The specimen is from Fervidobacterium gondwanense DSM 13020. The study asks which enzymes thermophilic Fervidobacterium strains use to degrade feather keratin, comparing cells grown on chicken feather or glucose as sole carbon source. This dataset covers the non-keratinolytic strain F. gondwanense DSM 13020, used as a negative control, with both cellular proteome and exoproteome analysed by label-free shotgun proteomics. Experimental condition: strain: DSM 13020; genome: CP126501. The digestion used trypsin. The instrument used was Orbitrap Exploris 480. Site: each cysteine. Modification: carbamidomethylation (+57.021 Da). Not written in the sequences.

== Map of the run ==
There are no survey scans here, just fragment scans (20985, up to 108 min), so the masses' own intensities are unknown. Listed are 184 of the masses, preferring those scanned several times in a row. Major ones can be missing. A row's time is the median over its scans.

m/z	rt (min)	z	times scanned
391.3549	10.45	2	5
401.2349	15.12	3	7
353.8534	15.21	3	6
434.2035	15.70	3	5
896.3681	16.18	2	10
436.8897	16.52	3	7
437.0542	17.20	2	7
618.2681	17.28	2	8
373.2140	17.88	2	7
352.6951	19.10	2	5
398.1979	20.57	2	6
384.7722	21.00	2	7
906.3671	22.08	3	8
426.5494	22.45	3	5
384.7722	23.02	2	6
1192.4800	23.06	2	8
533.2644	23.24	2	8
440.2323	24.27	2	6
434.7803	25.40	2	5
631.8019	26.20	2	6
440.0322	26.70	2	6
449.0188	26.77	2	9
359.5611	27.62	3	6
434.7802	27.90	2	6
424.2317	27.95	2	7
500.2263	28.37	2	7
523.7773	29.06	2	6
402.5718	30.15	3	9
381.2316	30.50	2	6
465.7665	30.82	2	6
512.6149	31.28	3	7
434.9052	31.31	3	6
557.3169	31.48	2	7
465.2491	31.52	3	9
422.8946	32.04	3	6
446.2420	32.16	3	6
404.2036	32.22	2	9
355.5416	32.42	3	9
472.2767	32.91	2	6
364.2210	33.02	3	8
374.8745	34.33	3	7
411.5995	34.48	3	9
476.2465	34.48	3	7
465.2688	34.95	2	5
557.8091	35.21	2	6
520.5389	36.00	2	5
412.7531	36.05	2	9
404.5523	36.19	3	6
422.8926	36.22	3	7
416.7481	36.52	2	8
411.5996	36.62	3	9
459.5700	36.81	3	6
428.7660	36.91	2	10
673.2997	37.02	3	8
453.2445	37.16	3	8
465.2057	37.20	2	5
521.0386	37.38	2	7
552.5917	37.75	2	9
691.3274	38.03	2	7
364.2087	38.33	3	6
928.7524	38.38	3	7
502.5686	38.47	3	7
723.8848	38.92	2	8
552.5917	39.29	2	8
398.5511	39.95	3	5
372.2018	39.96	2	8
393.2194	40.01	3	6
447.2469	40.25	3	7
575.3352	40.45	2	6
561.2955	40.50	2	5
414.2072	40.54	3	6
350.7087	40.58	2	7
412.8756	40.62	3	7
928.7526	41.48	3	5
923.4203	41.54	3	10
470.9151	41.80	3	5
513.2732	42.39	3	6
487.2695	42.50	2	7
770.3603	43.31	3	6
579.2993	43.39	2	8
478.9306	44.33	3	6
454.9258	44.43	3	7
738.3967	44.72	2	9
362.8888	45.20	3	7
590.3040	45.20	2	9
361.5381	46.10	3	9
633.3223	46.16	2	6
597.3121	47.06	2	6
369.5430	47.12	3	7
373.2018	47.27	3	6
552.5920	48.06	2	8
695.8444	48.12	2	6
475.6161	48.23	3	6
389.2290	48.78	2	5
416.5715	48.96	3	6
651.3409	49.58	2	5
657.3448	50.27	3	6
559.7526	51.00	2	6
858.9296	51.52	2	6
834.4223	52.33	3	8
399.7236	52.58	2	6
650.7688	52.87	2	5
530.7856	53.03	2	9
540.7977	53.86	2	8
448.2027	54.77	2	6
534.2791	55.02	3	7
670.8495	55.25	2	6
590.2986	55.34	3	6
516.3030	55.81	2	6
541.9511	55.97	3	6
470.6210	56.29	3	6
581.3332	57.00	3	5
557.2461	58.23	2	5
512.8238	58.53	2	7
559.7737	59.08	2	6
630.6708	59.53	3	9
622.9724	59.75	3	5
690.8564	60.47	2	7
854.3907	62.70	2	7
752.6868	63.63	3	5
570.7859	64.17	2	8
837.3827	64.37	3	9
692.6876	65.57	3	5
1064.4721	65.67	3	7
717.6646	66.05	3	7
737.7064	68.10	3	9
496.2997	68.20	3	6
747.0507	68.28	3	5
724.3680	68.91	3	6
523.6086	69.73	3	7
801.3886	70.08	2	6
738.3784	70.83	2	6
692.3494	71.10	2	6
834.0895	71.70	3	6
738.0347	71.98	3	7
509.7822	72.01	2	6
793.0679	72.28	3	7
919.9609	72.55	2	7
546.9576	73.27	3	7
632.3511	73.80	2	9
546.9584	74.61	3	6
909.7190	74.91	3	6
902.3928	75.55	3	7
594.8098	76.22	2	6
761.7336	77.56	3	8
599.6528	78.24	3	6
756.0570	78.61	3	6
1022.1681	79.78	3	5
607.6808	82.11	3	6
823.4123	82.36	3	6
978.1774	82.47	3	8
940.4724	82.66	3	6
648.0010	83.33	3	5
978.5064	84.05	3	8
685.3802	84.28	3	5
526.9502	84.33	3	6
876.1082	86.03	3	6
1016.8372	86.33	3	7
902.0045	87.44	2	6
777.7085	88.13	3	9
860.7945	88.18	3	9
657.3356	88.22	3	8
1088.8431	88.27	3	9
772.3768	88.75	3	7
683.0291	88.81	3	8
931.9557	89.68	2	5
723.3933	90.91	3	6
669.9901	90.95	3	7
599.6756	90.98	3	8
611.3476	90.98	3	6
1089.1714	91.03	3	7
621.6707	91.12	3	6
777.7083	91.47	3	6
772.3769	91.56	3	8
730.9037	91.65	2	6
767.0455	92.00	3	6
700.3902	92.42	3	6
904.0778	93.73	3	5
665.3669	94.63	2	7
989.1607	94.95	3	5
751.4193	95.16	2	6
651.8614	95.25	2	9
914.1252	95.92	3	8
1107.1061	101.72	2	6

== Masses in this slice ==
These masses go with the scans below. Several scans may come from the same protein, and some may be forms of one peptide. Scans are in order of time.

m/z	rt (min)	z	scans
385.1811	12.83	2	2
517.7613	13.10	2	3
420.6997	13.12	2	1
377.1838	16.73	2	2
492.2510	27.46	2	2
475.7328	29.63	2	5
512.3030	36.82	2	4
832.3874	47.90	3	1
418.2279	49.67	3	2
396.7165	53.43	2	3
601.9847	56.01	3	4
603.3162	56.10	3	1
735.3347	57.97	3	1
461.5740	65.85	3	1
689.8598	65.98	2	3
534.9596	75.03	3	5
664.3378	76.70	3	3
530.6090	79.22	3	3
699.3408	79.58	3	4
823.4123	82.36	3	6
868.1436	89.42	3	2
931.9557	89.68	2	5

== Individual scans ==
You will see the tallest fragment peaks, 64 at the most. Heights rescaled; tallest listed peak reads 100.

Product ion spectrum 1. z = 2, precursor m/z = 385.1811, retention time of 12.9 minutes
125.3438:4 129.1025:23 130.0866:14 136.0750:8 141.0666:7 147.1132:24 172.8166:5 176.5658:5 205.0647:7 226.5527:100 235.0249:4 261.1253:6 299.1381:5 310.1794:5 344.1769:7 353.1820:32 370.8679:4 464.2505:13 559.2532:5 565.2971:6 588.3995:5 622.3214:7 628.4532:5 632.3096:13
Matched peaks: y1 +K (147.1132) | y2 +Y (310.1794) | y4 +GP (464.2505) | y5 +T (565.2971) | y6 +G (622.3214) | b2 +M[Oxidation]G (205.0647) | y1-H2O (129.1025) | y1-NH3 (130.0866) | b2-CH4SO (141.0666) | b4-CH4SO (299.1381) | b6-CH4SO (559.2532) | p-CH4SO^2 (353.1820) | imm Y (136.0750)
Best match: M[Oxidation]GTGPYK
Est. probability: 0.99
Source protein: Peptide/nickel transport system substrate-binding protein (SAMN02745226_00706, A0A1M7SBG3)

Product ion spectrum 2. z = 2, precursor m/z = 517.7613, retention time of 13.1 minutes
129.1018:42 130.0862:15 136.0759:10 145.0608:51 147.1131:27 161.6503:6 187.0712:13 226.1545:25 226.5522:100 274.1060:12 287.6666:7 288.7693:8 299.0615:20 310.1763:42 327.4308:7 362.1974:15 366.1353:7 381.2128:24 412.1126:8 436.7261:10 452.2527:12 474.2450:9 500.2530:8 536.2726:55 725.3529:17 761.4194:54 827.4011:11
Matched peaks: y1 +K (147.1131) | y2 +Y (310.1763) | y4 +PE (536.2726) | y6 +PK (761.4194) | y6^2 (381.2128) | y8^2 +GE (474.2450) | b2 +SG (145.0608) | b3 +E (274.1060) | b7 (725.3529) | y1-H2O (129.1018) | y1-NH3 (130.0862) | y7-H2O^2 (436.7261) | int(GE) (187.0712) | int(PK) (226.1545) | int(EPKP) (452.2527) | imm Y (136.0759)
Best match: SGEPKPEYK
Est. probability: 0.99
Source protein: Peptide/nickel transport system substrate-binding protein (SAMN02745226_00706, A0A1M7SBG3)

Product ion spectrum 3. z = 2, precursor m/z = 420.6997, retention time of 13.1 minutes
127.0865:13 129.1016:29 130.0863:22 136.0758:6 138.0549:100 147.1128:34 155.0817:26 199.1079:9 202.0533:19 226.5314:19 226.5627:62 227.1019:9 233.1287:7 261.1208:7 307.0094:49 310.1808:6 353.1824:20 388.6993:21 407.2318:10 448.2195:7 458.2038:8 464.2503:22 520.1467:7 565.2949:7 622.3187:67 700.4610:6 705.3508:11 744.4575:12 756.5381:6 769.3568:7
Against scan 1, this peptide measures about 71.04 Da heavier. Shared peaks include scan 1's y1, y2, y4, y5 and y6.
Matched peaks: y1 +K (147.1128) | y2 +Y (310.1808) | y3 +P (407.2318) | y4 +G (464.2503) | y5 +T (565.2949) | y6 +G (622.3187) | y7 +M[Oxidation] (769.3568) | y1-H2O (129.1016) | y1-NH3 (130.0863) | b2-CH4SO (155.0817) | p-CH4SO^2 (388.6993) | imm Y (136.0758)
Best match: AM[Oxidation]GTGPYK
Est. probability: 0.99
Source protein: Peptide/nickel transport system substrate-binding protein (SAMN02745226_00706, A0A1M7SBG3)

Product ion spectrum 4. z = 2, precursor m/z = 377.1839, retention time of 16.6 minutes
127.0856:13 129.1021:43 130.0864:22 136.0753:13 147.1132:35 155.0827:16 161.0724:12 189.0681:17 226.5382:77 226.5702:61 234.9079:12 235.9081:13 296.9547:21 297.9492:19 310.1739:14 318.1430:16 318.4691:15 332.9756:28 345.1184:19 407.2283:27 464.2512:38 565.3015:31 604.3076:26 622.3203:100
Against scan 1, this peptide measures about 15.99 Da lighter. The peaks in common include that scan's y1, y2, y4, y5 and y6. Shifted by that mass: that scan's b2 to 189.0681.
Matched peaks: y1 +K (147.1132) | y2 +Y (310.1739) | y3 +P (407.2283) | y4 +G (464.2512) | y5 +T (565.3015) | y6 +G (622.3203) | b2 +MG (189.0681) | y1-H2O (129.1021) | y1-NH3 (130.0864) | y6-H2O (604.3076) | a2 (161.0724) | int(GP-CO) (127.0856) | int(GP) (155.0827) | int(GPY) (318.1430) | imm Y (136.0753)
Best match: MGTGPYK
Est. probability: 0.99
Source protein: Peptide/nickel transport system substrate-binding protein (SAMN02745226_00706, A0A1M7SBG3)

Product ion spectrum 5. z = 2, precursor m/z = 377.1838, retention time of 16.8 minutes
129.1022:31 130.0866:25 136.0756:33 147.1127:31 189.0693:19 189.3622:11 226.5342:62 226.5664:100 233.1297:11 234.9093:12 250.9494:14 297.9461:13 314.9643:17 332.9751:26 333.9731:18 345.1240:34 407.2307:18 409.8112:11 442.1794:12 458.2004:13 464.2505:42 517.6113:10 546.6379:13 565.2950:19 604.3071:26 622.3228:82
The same precursor as scan 4 and at about the same time. Recurring here: that scan's b2, y1, y3, y4, y5 and y6.
Matched peaks: y1 +K (147.1127) | y3 +PY (407.2307) | y4 +G (464.2505) | y5 +T (565.2950) | y6 +G (622.3228) | b2 +MG (189.0693) | y1-H2O (129.1022) | y1-NH3 (130.0866) | y6-H2O (604.3071) | imm Y (136.0756)
Best match: MGTGPYK
Est. probability: 0.99
Source protein: Peptide/nickel transport system substrate-binding protein (SAMN02745226_00706, A0A1M7SBG3)

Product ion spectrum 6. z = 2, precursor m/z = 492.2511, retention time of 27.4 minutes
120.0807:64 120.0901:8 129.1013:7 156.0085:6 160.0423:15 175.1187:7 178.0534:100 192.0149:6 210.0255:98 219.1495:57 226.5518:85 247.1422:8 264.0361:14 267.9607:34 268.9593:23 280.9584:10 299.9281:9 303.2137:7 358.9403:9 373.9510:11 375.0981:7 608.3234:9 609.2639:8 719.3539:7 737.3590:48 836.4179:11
Matched peaks: y2 +RK (303.2137) | y4 +W[Trp->Kynurenin]D (608.3234) | y5 +E (737.3590) | y6 +V (836.4179) | b2 +FV (247.1422) | y1-H2O (129.1013) | y5-H2O (719.3539) | a2 (219.1495) | imm F (120.0807)
Best match: FVEW[Trp->Kynurenin]DRK
Est. probability: 0.85
Alternative assignments: none of these (0.15)
Source protein: Peptide/nickel transport system substrate-binding protein (SAMN02745226_00706, A0A1M7SBG3)

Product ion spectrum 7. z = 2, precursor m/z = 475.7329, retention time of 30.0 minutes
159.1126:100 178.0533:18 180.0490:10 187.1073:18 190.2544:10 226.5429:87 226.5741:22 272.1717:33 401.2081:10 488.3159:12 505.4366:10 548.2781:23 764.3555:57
Matched peaks: y2 +PR (272.1717) | y3 +E (401.2081) | y4 +F (548.2781) | y6 +SE (764.3555) | b2 +SV (187.1073) | a2 (159.1126)
Best match: SVSEFEPR
Est. probability: 0.99
Source protein: Peptide/nickel transport system substrate-binding protein (SAMN02745226_00706, A0A1M7SBG3)

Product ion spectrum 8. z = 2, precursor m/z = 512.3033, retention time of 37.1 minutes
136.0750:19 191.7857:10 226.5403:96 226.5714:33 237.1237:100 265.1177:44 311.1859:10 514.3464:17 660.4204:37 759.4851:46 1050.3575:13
Matched peaks: y5 (660.4204) | y6 +V (759.4851) | b2 +TY (265.1177) | a2 (237.1237) | imm Y (136.0750)
Best match: TYVFPIRK
Est. probability: 0.90
Source protein: Peptide/nickel transport system substrate-binding protein (SAMN02745226_00706, A0A1M7SBG3)

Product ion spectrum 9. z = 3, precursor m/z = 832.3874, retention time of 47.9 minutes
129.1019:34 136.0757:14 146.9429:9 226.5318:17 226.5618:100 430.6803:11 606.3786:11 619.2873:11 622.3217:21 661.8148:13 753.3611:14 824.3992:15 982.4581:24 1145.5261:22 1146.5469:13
Matched peaks: y6 (622.3217) | y7 +M (753.3611) | y8 +A (824.3992) | y10 +GT (982.4581) | y11 +Y (1145.5261) | y1-H2O (129.1019) | imm Y (136.0757)
Best match: YKDMEKEESPLYGTAMGTGPYK
Est. probability: 0.60
Alternative assignments: none of these (0.40)
Source protein: Peptide/nickel transport system substrate-binding protein (SAMN02745226_00706, A0A1M7SBG3), if the peptide is right

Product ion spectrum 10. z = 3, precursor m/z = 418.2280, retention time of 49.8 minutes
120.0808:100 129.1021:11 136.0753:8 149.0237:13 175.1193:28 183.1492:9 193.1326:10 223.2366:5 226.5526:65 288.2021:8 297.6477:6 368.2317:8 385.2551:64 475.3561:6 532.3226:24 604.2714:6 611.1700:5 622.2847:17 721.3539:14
Matched peaks: y1 +R (175.1193) | y2 +I (288.2021) | y3 +P (385.2551) | y3^2 (193.1326) | y4 +F (532.3226) | b6 (622.2847) | b7 +V (721.3539) | y3-NH3 (368.2317) | b6-H2O (604.2714) | imm F (120.0808) | imm Y (136.0753)
Best match: DGGKTYVFPIR
Est. probability: 0.99
Source protein: Peptide/nickel transport system substrate-binding protein (SAMN02745226_00706, A0A1M7SBG3)

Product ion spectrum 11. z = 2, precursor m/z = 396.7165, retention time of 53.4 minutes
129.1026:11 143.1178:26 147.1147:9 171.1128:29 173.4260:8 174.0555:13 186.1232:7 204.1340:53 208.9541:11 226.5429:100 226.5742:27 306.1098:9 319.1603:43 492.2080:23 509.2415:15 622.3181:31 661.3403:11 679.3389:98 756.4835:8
Matched peaks: y1 +K (147.1147) | y2 +G (204.1340) | y3 +D (319.1603) | y5 +LW[Trp->Kynurenin] (622.3181) | y6 +G (679.3389) | b2 +LG (171.1128) | y1-H2O (129.1026) | y2-H2O (186.1232) | y4-NH3 (492.2080) | a2 (143.1178) | int(W[Trp->Kynurenin]D) (306.1098)
Best match: LGLW[Trp->Kynurenin]DGK
Est. probability: 0.90
Source protein: Peptide/nickel transport system substrate-binding protein (SAMN02745226_00706, A0A1M7SBG3)

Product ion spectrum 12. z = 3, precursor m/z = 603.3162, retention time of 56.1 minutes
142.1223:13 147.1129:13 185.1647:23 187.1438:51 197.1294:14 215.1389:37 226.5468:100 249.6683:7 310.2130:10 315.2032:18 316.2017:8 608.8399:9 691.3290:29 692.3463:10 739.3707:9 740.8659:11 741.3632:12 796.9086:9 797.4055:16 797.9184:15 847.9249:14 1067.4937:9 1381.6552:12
Matched peaks: y1 +K (147.1129) | y3 +PA (315.2032) | y11 (1381.6552) | y11^2 (691.3290) | y12^2 +V (740.8659) | y13^2 +L (797.4055) | y14^2 +T (847.9249) | b2 +IT (215.1389) | b2-H2O (197.1294) | b3-H2O (310.2130) | a2 (187.1438) | y12^2 isotope (741.3632)
Best match: ITLVANENYW[Trp->Kynurenin]REPAK
Est. probability: 0.35
Alternative assignments: none of these (0.65)
Source protein: Peptide/nickel transport system substrate-binding protein (SAMN02745226_00706, A0A1M7SBG3), if the peptide is right

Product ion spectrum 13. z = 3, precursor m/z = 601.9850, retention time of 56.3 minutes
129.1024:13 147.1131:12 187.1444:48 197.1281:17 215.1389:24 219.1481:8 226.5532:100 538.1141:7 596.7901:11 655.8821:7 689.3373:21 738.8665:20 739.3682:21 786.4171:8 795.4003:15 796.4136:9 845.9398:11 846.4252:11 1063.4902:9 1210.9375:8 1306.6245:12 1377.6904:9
Matched peaks: y1 +K (147.1131) | y6 (786.4171) | y9^2 +ENY (596.7901) | y10 +N (1306.6245) | y11^2 +A (689.3373) | y12^2 +V (738.8665) | y13^2 +L (795.4003) | y14^2 +T (845.9398) | b2 +IT (215.1389) | y1-H2O (129.1024) | b2-H2O (197.1281) | a2 (187.1444) | y12^2 isotope (739.3682)
Best match: ITLVANENYWREPAK
Est. probability: 0.99
Source protein: Peptide/nickel transport system substrate-binding protein (SAMN02745226_00706, A0A1M7SBG3)

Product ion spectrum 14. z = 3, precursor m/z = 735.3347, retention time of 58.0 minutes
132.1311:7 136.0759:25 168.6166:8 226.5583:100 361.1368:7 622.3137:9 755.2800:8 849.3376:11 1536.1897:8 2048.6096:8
Matched peaks: y6 (622.3137) | b7 (849.3376) | imm Y (136.0759)
Best match: DMEKEESPLYGTAMGTGPYK
Est. probability: 0.60
Alternative assignments: none of these (0.40)
Source protein: Peptide/nickel transport system substrate-binding protein (SAMN02745226_00706, A0A1M7SBG3), if the peptide is right

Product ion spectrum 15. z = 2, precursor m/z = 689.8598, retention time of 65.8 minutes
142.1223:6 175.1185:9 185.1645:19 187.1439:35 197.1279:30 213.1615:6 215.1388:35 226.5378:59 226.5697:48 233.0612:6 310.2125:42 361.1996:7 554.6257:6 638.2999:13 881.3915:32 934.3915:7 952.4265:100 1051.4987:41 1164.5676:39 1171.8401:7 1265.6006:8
Matched peaks: y1 +R (175.1185) | y2 +W (361.1996) | y4 +NY (638.2999) | y6 +NE (881.3915) | y7 +A (952.4265) | y8 +V (1051.4987) | y9 +L (1164.5676) | b2 +IT (215.1388) | b2-H2O (197.1279) | b3-H2O (310.2125) | a2 (187.1439) | int(LV-CO) (185.1645) | int(LV) (213.1615)
Best match: ITLVANENYWR
Est. probability: 0.99
Source protein: Peptide/nickel transport system substrate-binding protein (SAMN02745226_00706, A0A1M7SBG3)

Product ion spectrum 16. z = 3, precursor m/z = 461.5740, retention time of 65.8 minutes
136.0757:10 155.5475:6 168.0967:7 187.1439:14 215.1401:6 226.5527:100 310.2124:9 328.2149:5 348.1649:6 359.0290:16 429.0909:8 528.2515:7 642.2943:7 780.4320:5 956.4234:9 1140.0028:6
Matched peaks: y3 +YW[Trp->Kynurenin]R (528.2515) | y4 +N (642.2943) | y7 +ANE (956.4234) | b2 +IT (215.1401) | y2-NH3 (348.1649) | b3-H2O (310.2124) | a2 (187.1439) | imm Y (136.0757)
Best match: ITLVANENYW[Trp->Kynurenin]R
Est. probability: 0.40
Alternative assignments: none of these (0.60)
Source protein: Peptide/nickel transport system substrate-binding protein (SAMN02745226_00706, A0A1M7SBG3), if the peptide is right

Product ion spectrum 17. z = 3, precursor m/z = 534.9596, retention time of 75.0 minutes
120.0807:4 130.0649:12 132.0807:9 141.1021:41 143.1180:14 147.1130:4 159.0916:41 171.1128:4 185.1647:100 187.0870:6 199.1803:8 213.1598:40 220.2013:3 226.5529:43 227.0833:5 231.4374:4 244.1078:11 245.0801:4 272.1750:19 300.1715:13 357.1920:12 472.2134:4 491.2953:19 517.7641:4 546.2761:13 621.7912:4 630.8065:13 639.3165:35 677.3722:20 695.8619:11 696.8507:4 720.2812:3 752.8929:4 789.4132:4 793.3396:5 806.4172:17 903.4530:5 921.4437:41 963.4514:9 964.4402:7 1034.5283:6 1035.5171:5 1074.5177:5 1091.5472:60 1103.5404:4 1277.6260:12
Matched peaks: y1 +K (147.1130) | y4 +STR (491.2953) | y5 +W (677.3722) | y6 +E (806.4172) | y7 +D (921.4437) | y8 +I (1034.5283) | y8^2 (517.7641) | y9 +G (1091.5472) | y9^2 (546.2761) | y10 +W (1277.6260) | y10^2 (639.3165) | y11^2 +I (695.8619) | b2 +VI (213.1598) | y9-NH3 (1074.5177) | y10-NH3^2 (630.8065) | a2 (185.1647) | int(GI-CO) (143.1180) | int(GI) (171.1128) | int(WG) (244.1078) | int(IW-CO) (272.1750) | int(IW) (300.1715) | int(IWG) (357.1920) | imm W (159.0916)
Best match: VIIWGIDEWSTRK
Est. probability: 0.99
Source protein: Peptide/nickel transport system substrate-binding protein (SAMN02745226_00706, A0A1M7SBG3)

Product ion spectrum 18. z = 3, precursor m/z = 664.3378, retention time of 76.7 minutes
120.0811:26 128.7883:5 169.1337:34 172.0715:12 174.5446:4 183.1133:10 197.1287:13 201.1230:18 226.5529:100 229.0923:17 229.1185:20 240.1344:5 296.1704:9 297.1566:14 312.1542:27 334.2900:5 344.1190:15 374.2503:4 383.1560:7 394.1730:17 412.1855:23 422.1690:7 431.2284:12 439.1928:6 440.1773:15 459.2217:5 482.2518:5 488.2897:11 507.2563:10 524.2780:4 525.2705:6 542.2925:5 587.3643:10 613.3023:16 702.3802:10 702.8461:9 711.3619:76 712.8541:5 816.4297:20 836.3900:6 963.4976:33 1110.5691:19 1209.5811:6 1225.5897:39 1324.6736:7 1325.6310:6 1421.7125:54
Matched peaks: y3 +ARK (374.2503) | y4 +N (488.2897) | y5 +V (587.3643) | y6 +D (702.3802) | y7 +N (816.4297) | y8 +F (963.4976) | y8^2 (482.2518) | y9 +F (1110.5691) | y10 +D (1225.5897) | y10^2 (613.3023) | y11 +V (1324.6736) | y12 +P (1421.7125) | y12^2 (711.3619) | b2 +LD (229.1185) | y12-NH3^2 (702.8461) | b4-NH3 (383.1560) | b5-H2O (439.1928) | b5-NH3 (440.1773) | a2 (201.1230) | int(PV-CO) (169.1337) | int(GN) (172.0715) | int(PV) (197.1287) | int(GNG) (229.0923) | int(PVD) (312.1542) | int(DGNG) (344.1190) | int(PVDF) (459.2217) | imm F (120.0811)
Best match: LDGNGIPVDFFNDVNARK
Est. probability: 0.99
Source protein: Peptide/nickel transport system substrate-binding protein (SAMN02745226_00706, A0A1M7SBG3)

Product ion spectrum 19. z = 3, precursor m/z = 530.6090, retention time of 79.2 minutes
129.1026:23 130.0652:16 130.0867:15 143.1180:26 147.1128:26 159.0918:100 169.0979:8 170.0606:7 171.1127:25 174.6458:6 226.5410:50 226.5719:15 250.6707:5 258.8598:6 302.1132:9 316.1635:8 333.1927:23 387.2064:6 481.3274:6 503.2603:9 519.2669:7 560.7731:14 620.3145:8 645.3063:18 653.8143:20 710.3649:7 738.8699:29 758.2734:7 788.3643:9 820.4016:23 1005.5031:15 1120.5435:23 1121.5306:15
Matched peaks: y1 +K (147.1128) | y2 +W (333.1927) | y3 +W (519.2669) | y4 +T (620.3145) | y6 +AE (820.4016) | y8 +GK (1005.5031) | y8^2 (503.2603) | y9 +D (1120.5435) | y9^2 (560.7731) | y10^2 +W (653.8143) | y11^2 +L (710.3649) | y12^2 +G (738.8699) | b2 +LG (171.1127) | y1-H2O (129.1026) | y1-NH3 (130.0867) | y2-NH3 (316.1635) | y10-NH3^2 (645.3063) | a2 (143.1180) | int(WD) (302.1132) | imm W (159.0918)
Best match: LGLWDGKAETWWK
Est. probability: 0.99
Source protein: Peptide/nickel transport system substrate-binding protein (SAMN02745226_00706, A0A1M7SBG3)

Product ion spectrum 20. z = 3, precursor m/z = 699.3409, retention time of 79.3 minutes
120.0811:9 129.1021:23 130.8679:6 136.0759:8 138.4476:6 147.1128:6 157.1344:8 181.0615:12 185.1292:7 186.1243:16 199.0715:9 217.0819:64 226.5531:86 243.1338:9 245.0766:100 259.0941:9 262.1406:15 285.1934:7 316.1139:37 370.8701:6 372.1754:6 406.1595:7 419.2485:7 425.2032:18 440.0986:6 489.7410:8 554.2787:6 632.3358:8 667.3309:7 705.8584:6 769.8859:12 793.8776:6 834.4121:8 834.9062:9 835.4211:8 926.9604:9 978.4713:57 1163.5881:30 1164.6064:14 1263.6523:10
Matched peaks: y1 +K (147.1128) | y2 +D (262.1406) | y3 +Y (425.2032) | y5 +EI (667.3309) | y8 +PVD (978.4713) | y8^2 (489.7410) | y10 +GK (1163.5881) | y13^2 +EFV (769.8859) | y14^2 +E (834.4121) | b2 +DE (245.0766) | b3 +A (316.1139) | y1-H2O (129.1021) | a2 (217.0819) | int(AL-CO) (157.1344) | int(AL) (185.1292) | int(GK) (186.1243) | int(LE) (243.1338) | int(EE) (259.0941) | int(VGK) (285.1934) | int(LEE) (372.1754) | int(EEF) (406.1595) | int(PVDEI) (554.2787) | imm F (120.0811) | imm Y (136.0759) | y14^2 isotope (834.9062)
Best match: DEALEEFVGKPVDEIYDK
Est. probability: 0.99
Source protein: Peptide/nickel transport system substrate-binding protein (SAMN02745226_00706, A0A1M7SBG3)

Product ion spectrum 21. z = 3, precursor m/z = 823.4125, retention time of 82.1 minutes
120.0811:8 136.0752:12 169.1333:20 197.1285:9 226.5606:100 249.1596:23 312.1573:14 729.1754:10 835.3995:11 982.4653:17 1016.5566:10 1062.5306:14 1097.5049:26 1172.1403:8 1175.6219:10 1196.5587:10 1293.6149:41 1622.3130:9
Matched peaks: y7 (835.3995) | y8 +F (982.4653) | y9 +D (1097.5049) | y10 +V (1196.5587) | y11 +P (1293.6149) | b11 (1062.5306) | b12 +I (1175.6219) | a2 (249.1596) | int(PV-CO) (169.1333) | int(PV) (197.1285) | imm F (120.0811) | imm Y (136.0752)
Best match: YIGSGKLDGNGIPVDFFNDVNAR
Est. probability: 0.90
Source protein: Peptide/nickel transport system substrate-binding protein (SAMN02745226_00706, A0A1M7SBG3)

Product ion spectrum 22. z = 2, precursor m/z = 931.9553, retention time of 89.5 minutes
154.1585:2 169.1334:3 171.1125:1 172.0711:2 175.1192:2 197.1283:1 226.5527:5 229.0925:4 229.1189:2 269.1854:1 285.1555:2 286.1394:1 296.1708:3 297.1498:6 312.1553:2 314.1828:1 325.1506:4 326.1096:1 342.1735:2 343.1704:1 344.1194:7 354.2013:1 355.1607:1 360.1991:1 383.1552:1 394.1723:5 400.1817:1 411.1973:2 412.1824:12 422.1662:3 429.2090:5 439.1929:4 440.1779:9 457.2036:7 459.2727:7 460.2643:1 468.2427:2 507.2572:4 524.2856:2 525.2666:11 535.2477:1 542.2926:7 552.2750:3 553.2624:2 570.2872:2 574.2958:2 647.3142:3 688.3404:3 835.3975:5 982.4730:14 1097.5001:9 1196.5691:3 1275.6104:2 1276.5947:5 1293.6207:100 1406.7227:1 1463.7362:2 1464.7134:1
Against scan 18, this peptide measures about 128.10 Da lighter. Shared peaks include that scan's b2. Shifted by that mass: scan 18's y4 to 360.1991 (y3 here), y5 to 459.2727 (y4 here), y6 to 574.2958 (y5 here), y7 to 688.3404 (y6 here), y8 to 835.3975 (y7 here).
Matched peaks: y1 +R (175.1192) | y3 +NA (360.1991) | y4 +V (459.2727) | y5 +D (574.2958) | y6 +N (688.3404) | y7 +F (835.3975) | y8 +F (982.4730) | y9 +D (1097.5001) | y10 +V (1196.5691) | y11 +P (1293.6207) | y11^2 (647.3142) | y13 +GI (1463.7362) | b2 +LD (229.1189) | b3 +G (286.1394) | b4 +N (400.1817) | b5 +G (457.2036) | b6 +I (570.2872) | y3-NH3 (343.1704) | y11-H2O (1275.6104) | y11-NH3 (1276.5947) | b4-NH3 (383.1552) | b5-H2O (439.1929) | b5-NH3 (440.1779) | b6-H2O (552.2750) | b6-NH3 (553.2624) | a5 (429.2090) | a6 (542.2926) | int(PV-CO) (169.1334) | int(GI) (171.1125) | int(GN) (172.0711) | int(PV) (197.1283) | int(GNG) (229.0925) | int(NGI) (285.1555) | int(PVD) (312.1553) | int(DGNG) (344.1194)
Best match: LDGNGIPVDFFNDVNAR
Est. probability: 0.99
Source protein: Peptide/nickel transport system substrate-binding protein (SAMN02745226_00706, A0A1M7SBG3)

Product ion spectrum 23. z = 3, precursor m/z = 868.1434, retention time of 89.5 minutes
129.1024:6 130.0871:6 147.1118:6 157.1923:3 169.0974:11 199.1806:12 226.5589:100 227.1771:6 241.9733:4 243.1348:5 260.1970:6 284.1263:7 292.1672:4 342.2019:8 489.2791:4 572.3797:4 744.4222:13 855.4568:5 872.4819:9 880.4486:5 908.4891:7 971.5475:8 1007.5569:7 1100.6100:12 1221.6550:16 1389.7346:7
Matched peaks: y1 +K (147.1118) | y2 +I (260.1970) | y5 +NVV (572.3797) | y7 +GD (744.4222) | y8 +Q (872.4819) | y9 +V (971.5475) | y10 +E (1100.6100) | b2 +LI (227.1771) | b3 +D (342.2019) | b4 +F (489.2791) | b7 +YKQ (908.4891) | b8 +V (1007.5569) | b10 +VD (1221.6550) | b12 +PA (1389.7346) | y1-H2O (129.1024) | y1-NH3 (130.0871) | y8-NH3 (855.4568) | a2 (199.1806) | int(PA) (169.0974) | int(IE) (243.1348) | int(DPA) (284.1263) | int(YK) (292.1672)
Best match: LIDFYKQVVDPAIEVQGDNVVIK
Est. probability: 0.99
Source protein: Peptide/nickel transport system substrate-binding protein (SAMN02745226_00706, A0A1M7SBG3)

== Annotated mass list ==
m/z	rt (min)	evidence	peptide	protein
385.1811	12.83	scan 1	M[Oxidation]GTGPYK	Peptide/nickel transport system substrate-binding protein (A0A1M7SBG3)
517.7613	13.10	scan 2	SGEPKPEYK	Peptide/nickel transport system substrate-binding protein (A0A1M7SBG3)
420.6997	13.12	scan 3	AM[Oxidation]GTGPYK	Peptide/nickel transport system substrate-binding protein (A0A1M7SBG3)
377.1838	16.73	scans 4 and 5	MGTGPYK	Peptide/nickel transport system substrate-binding protein (A0A1M7SBG3)
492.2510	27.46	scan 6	FVEW[Trp->Kynurenin]DRK	Peptide/nickel transport system substrate-binding protein (A0A1M7SBG3)
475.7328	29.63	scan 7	SVSEFEPR	Peptide/nickel transport system substrate-binding protein (A0A1M7SBG3)
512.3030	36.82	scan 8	TYVFPIRK	Peptide/nickel transport system substrate-binding protein (A0A1M7SBG3)
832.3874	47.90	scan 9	YKDMEKEESPLYGTAMGTGPYK (uncertain)	Peptide/nickel transport system substrate-binding protein (A0A1M7SBG3), if the peptide is right
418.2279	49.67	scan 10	DGGKTYVFPIR	Peptide/nickel transport system substrate-binding protein (A0A1M7SBG3)
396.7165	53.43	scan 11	LGLW[Trp->Kynurenin]DGK	Peptide/nickel transport system substrate-binding protein (A0A1M7SBG3)
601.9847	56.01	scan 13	ITLVANENYWREPAK	Peptide/nickel transport system substrate-binding protein (A0A1M7SBG3)
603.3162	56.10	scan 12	ITLVANENYW[Trp->Kynurenin]REPAK (only a guess)	Peptide/nickel transport system substrate-binding protein (A0A1M7SBG3), if the peptide is right
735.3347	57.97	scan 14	DMEKEESPLYGTAMGTGPYK (uncertain)	Peptide/nickel transport system substrate-binding protein (A0A1M7SBG3), if the peptide is right
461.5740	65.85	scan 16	ITLVANENYW[Trp->Kynurenin]R (only a guess)	Peptide/nickel transport system substrate-binding protein (A0A1M7SBG3), if the peptide is right
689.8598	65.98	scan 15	ITLVANENYWR	Peptide/nickel transport system substrate-binding protein (A0A1M7SBG3)
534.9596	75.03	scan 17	VIIWGIDEWSTRK	Peptide/nickel transport system substrate-binding protein (A0A1M7SBG3)
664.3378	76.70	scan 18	LDGNGIPVDFFNDVNARK	Peptide/nickel transport system substrate-binding protein (A0A1M7SBG3)
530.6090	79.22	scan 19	LGLWDGKAETWWK	Peptide/nickel transport system substrate-binding protein (A0A1M7SBG3)
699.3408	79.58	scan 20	DEALEEFVGKPVDEIYDK	Peptide/nickel transport system substrate-binding protein (A0A1M7SBG3)
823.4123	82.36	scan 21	YIGSGKLDGNGIPVDFFNDVNAR	Peptide/nickel transport system substrate-binding protein (A0A1M7SBG3)
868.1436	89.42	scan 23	LIDFYKQVVDPAIEVQGDNVVIK	Peptide/nickel transport system substrate-binding protein (A0A1M7SBG3)
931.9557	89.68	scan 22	LDGNGIPVDFFNDVNAR	Peptide/nickel transport system substrate-binding protein (A0A1M7SBG3)

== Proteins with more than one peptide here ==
- Scans 1, 2, 3, 4, 5, 6, 7, 8, 10, 11, 13, 15, 17, 18, 19, 20, 21, 22 and 23: 17 peptides of Peptide/nickel transport system substrate-binding protein (SAMN02745226_00706, A0A1M7SBG3). These scans cover residues 65-72, 87-98, 144-170, 173-195, 225-237, 252-266, 270-284, 288-300 and 353-376 of its 616 residues. Scans 9, 12, 14 and 16 may belong here too.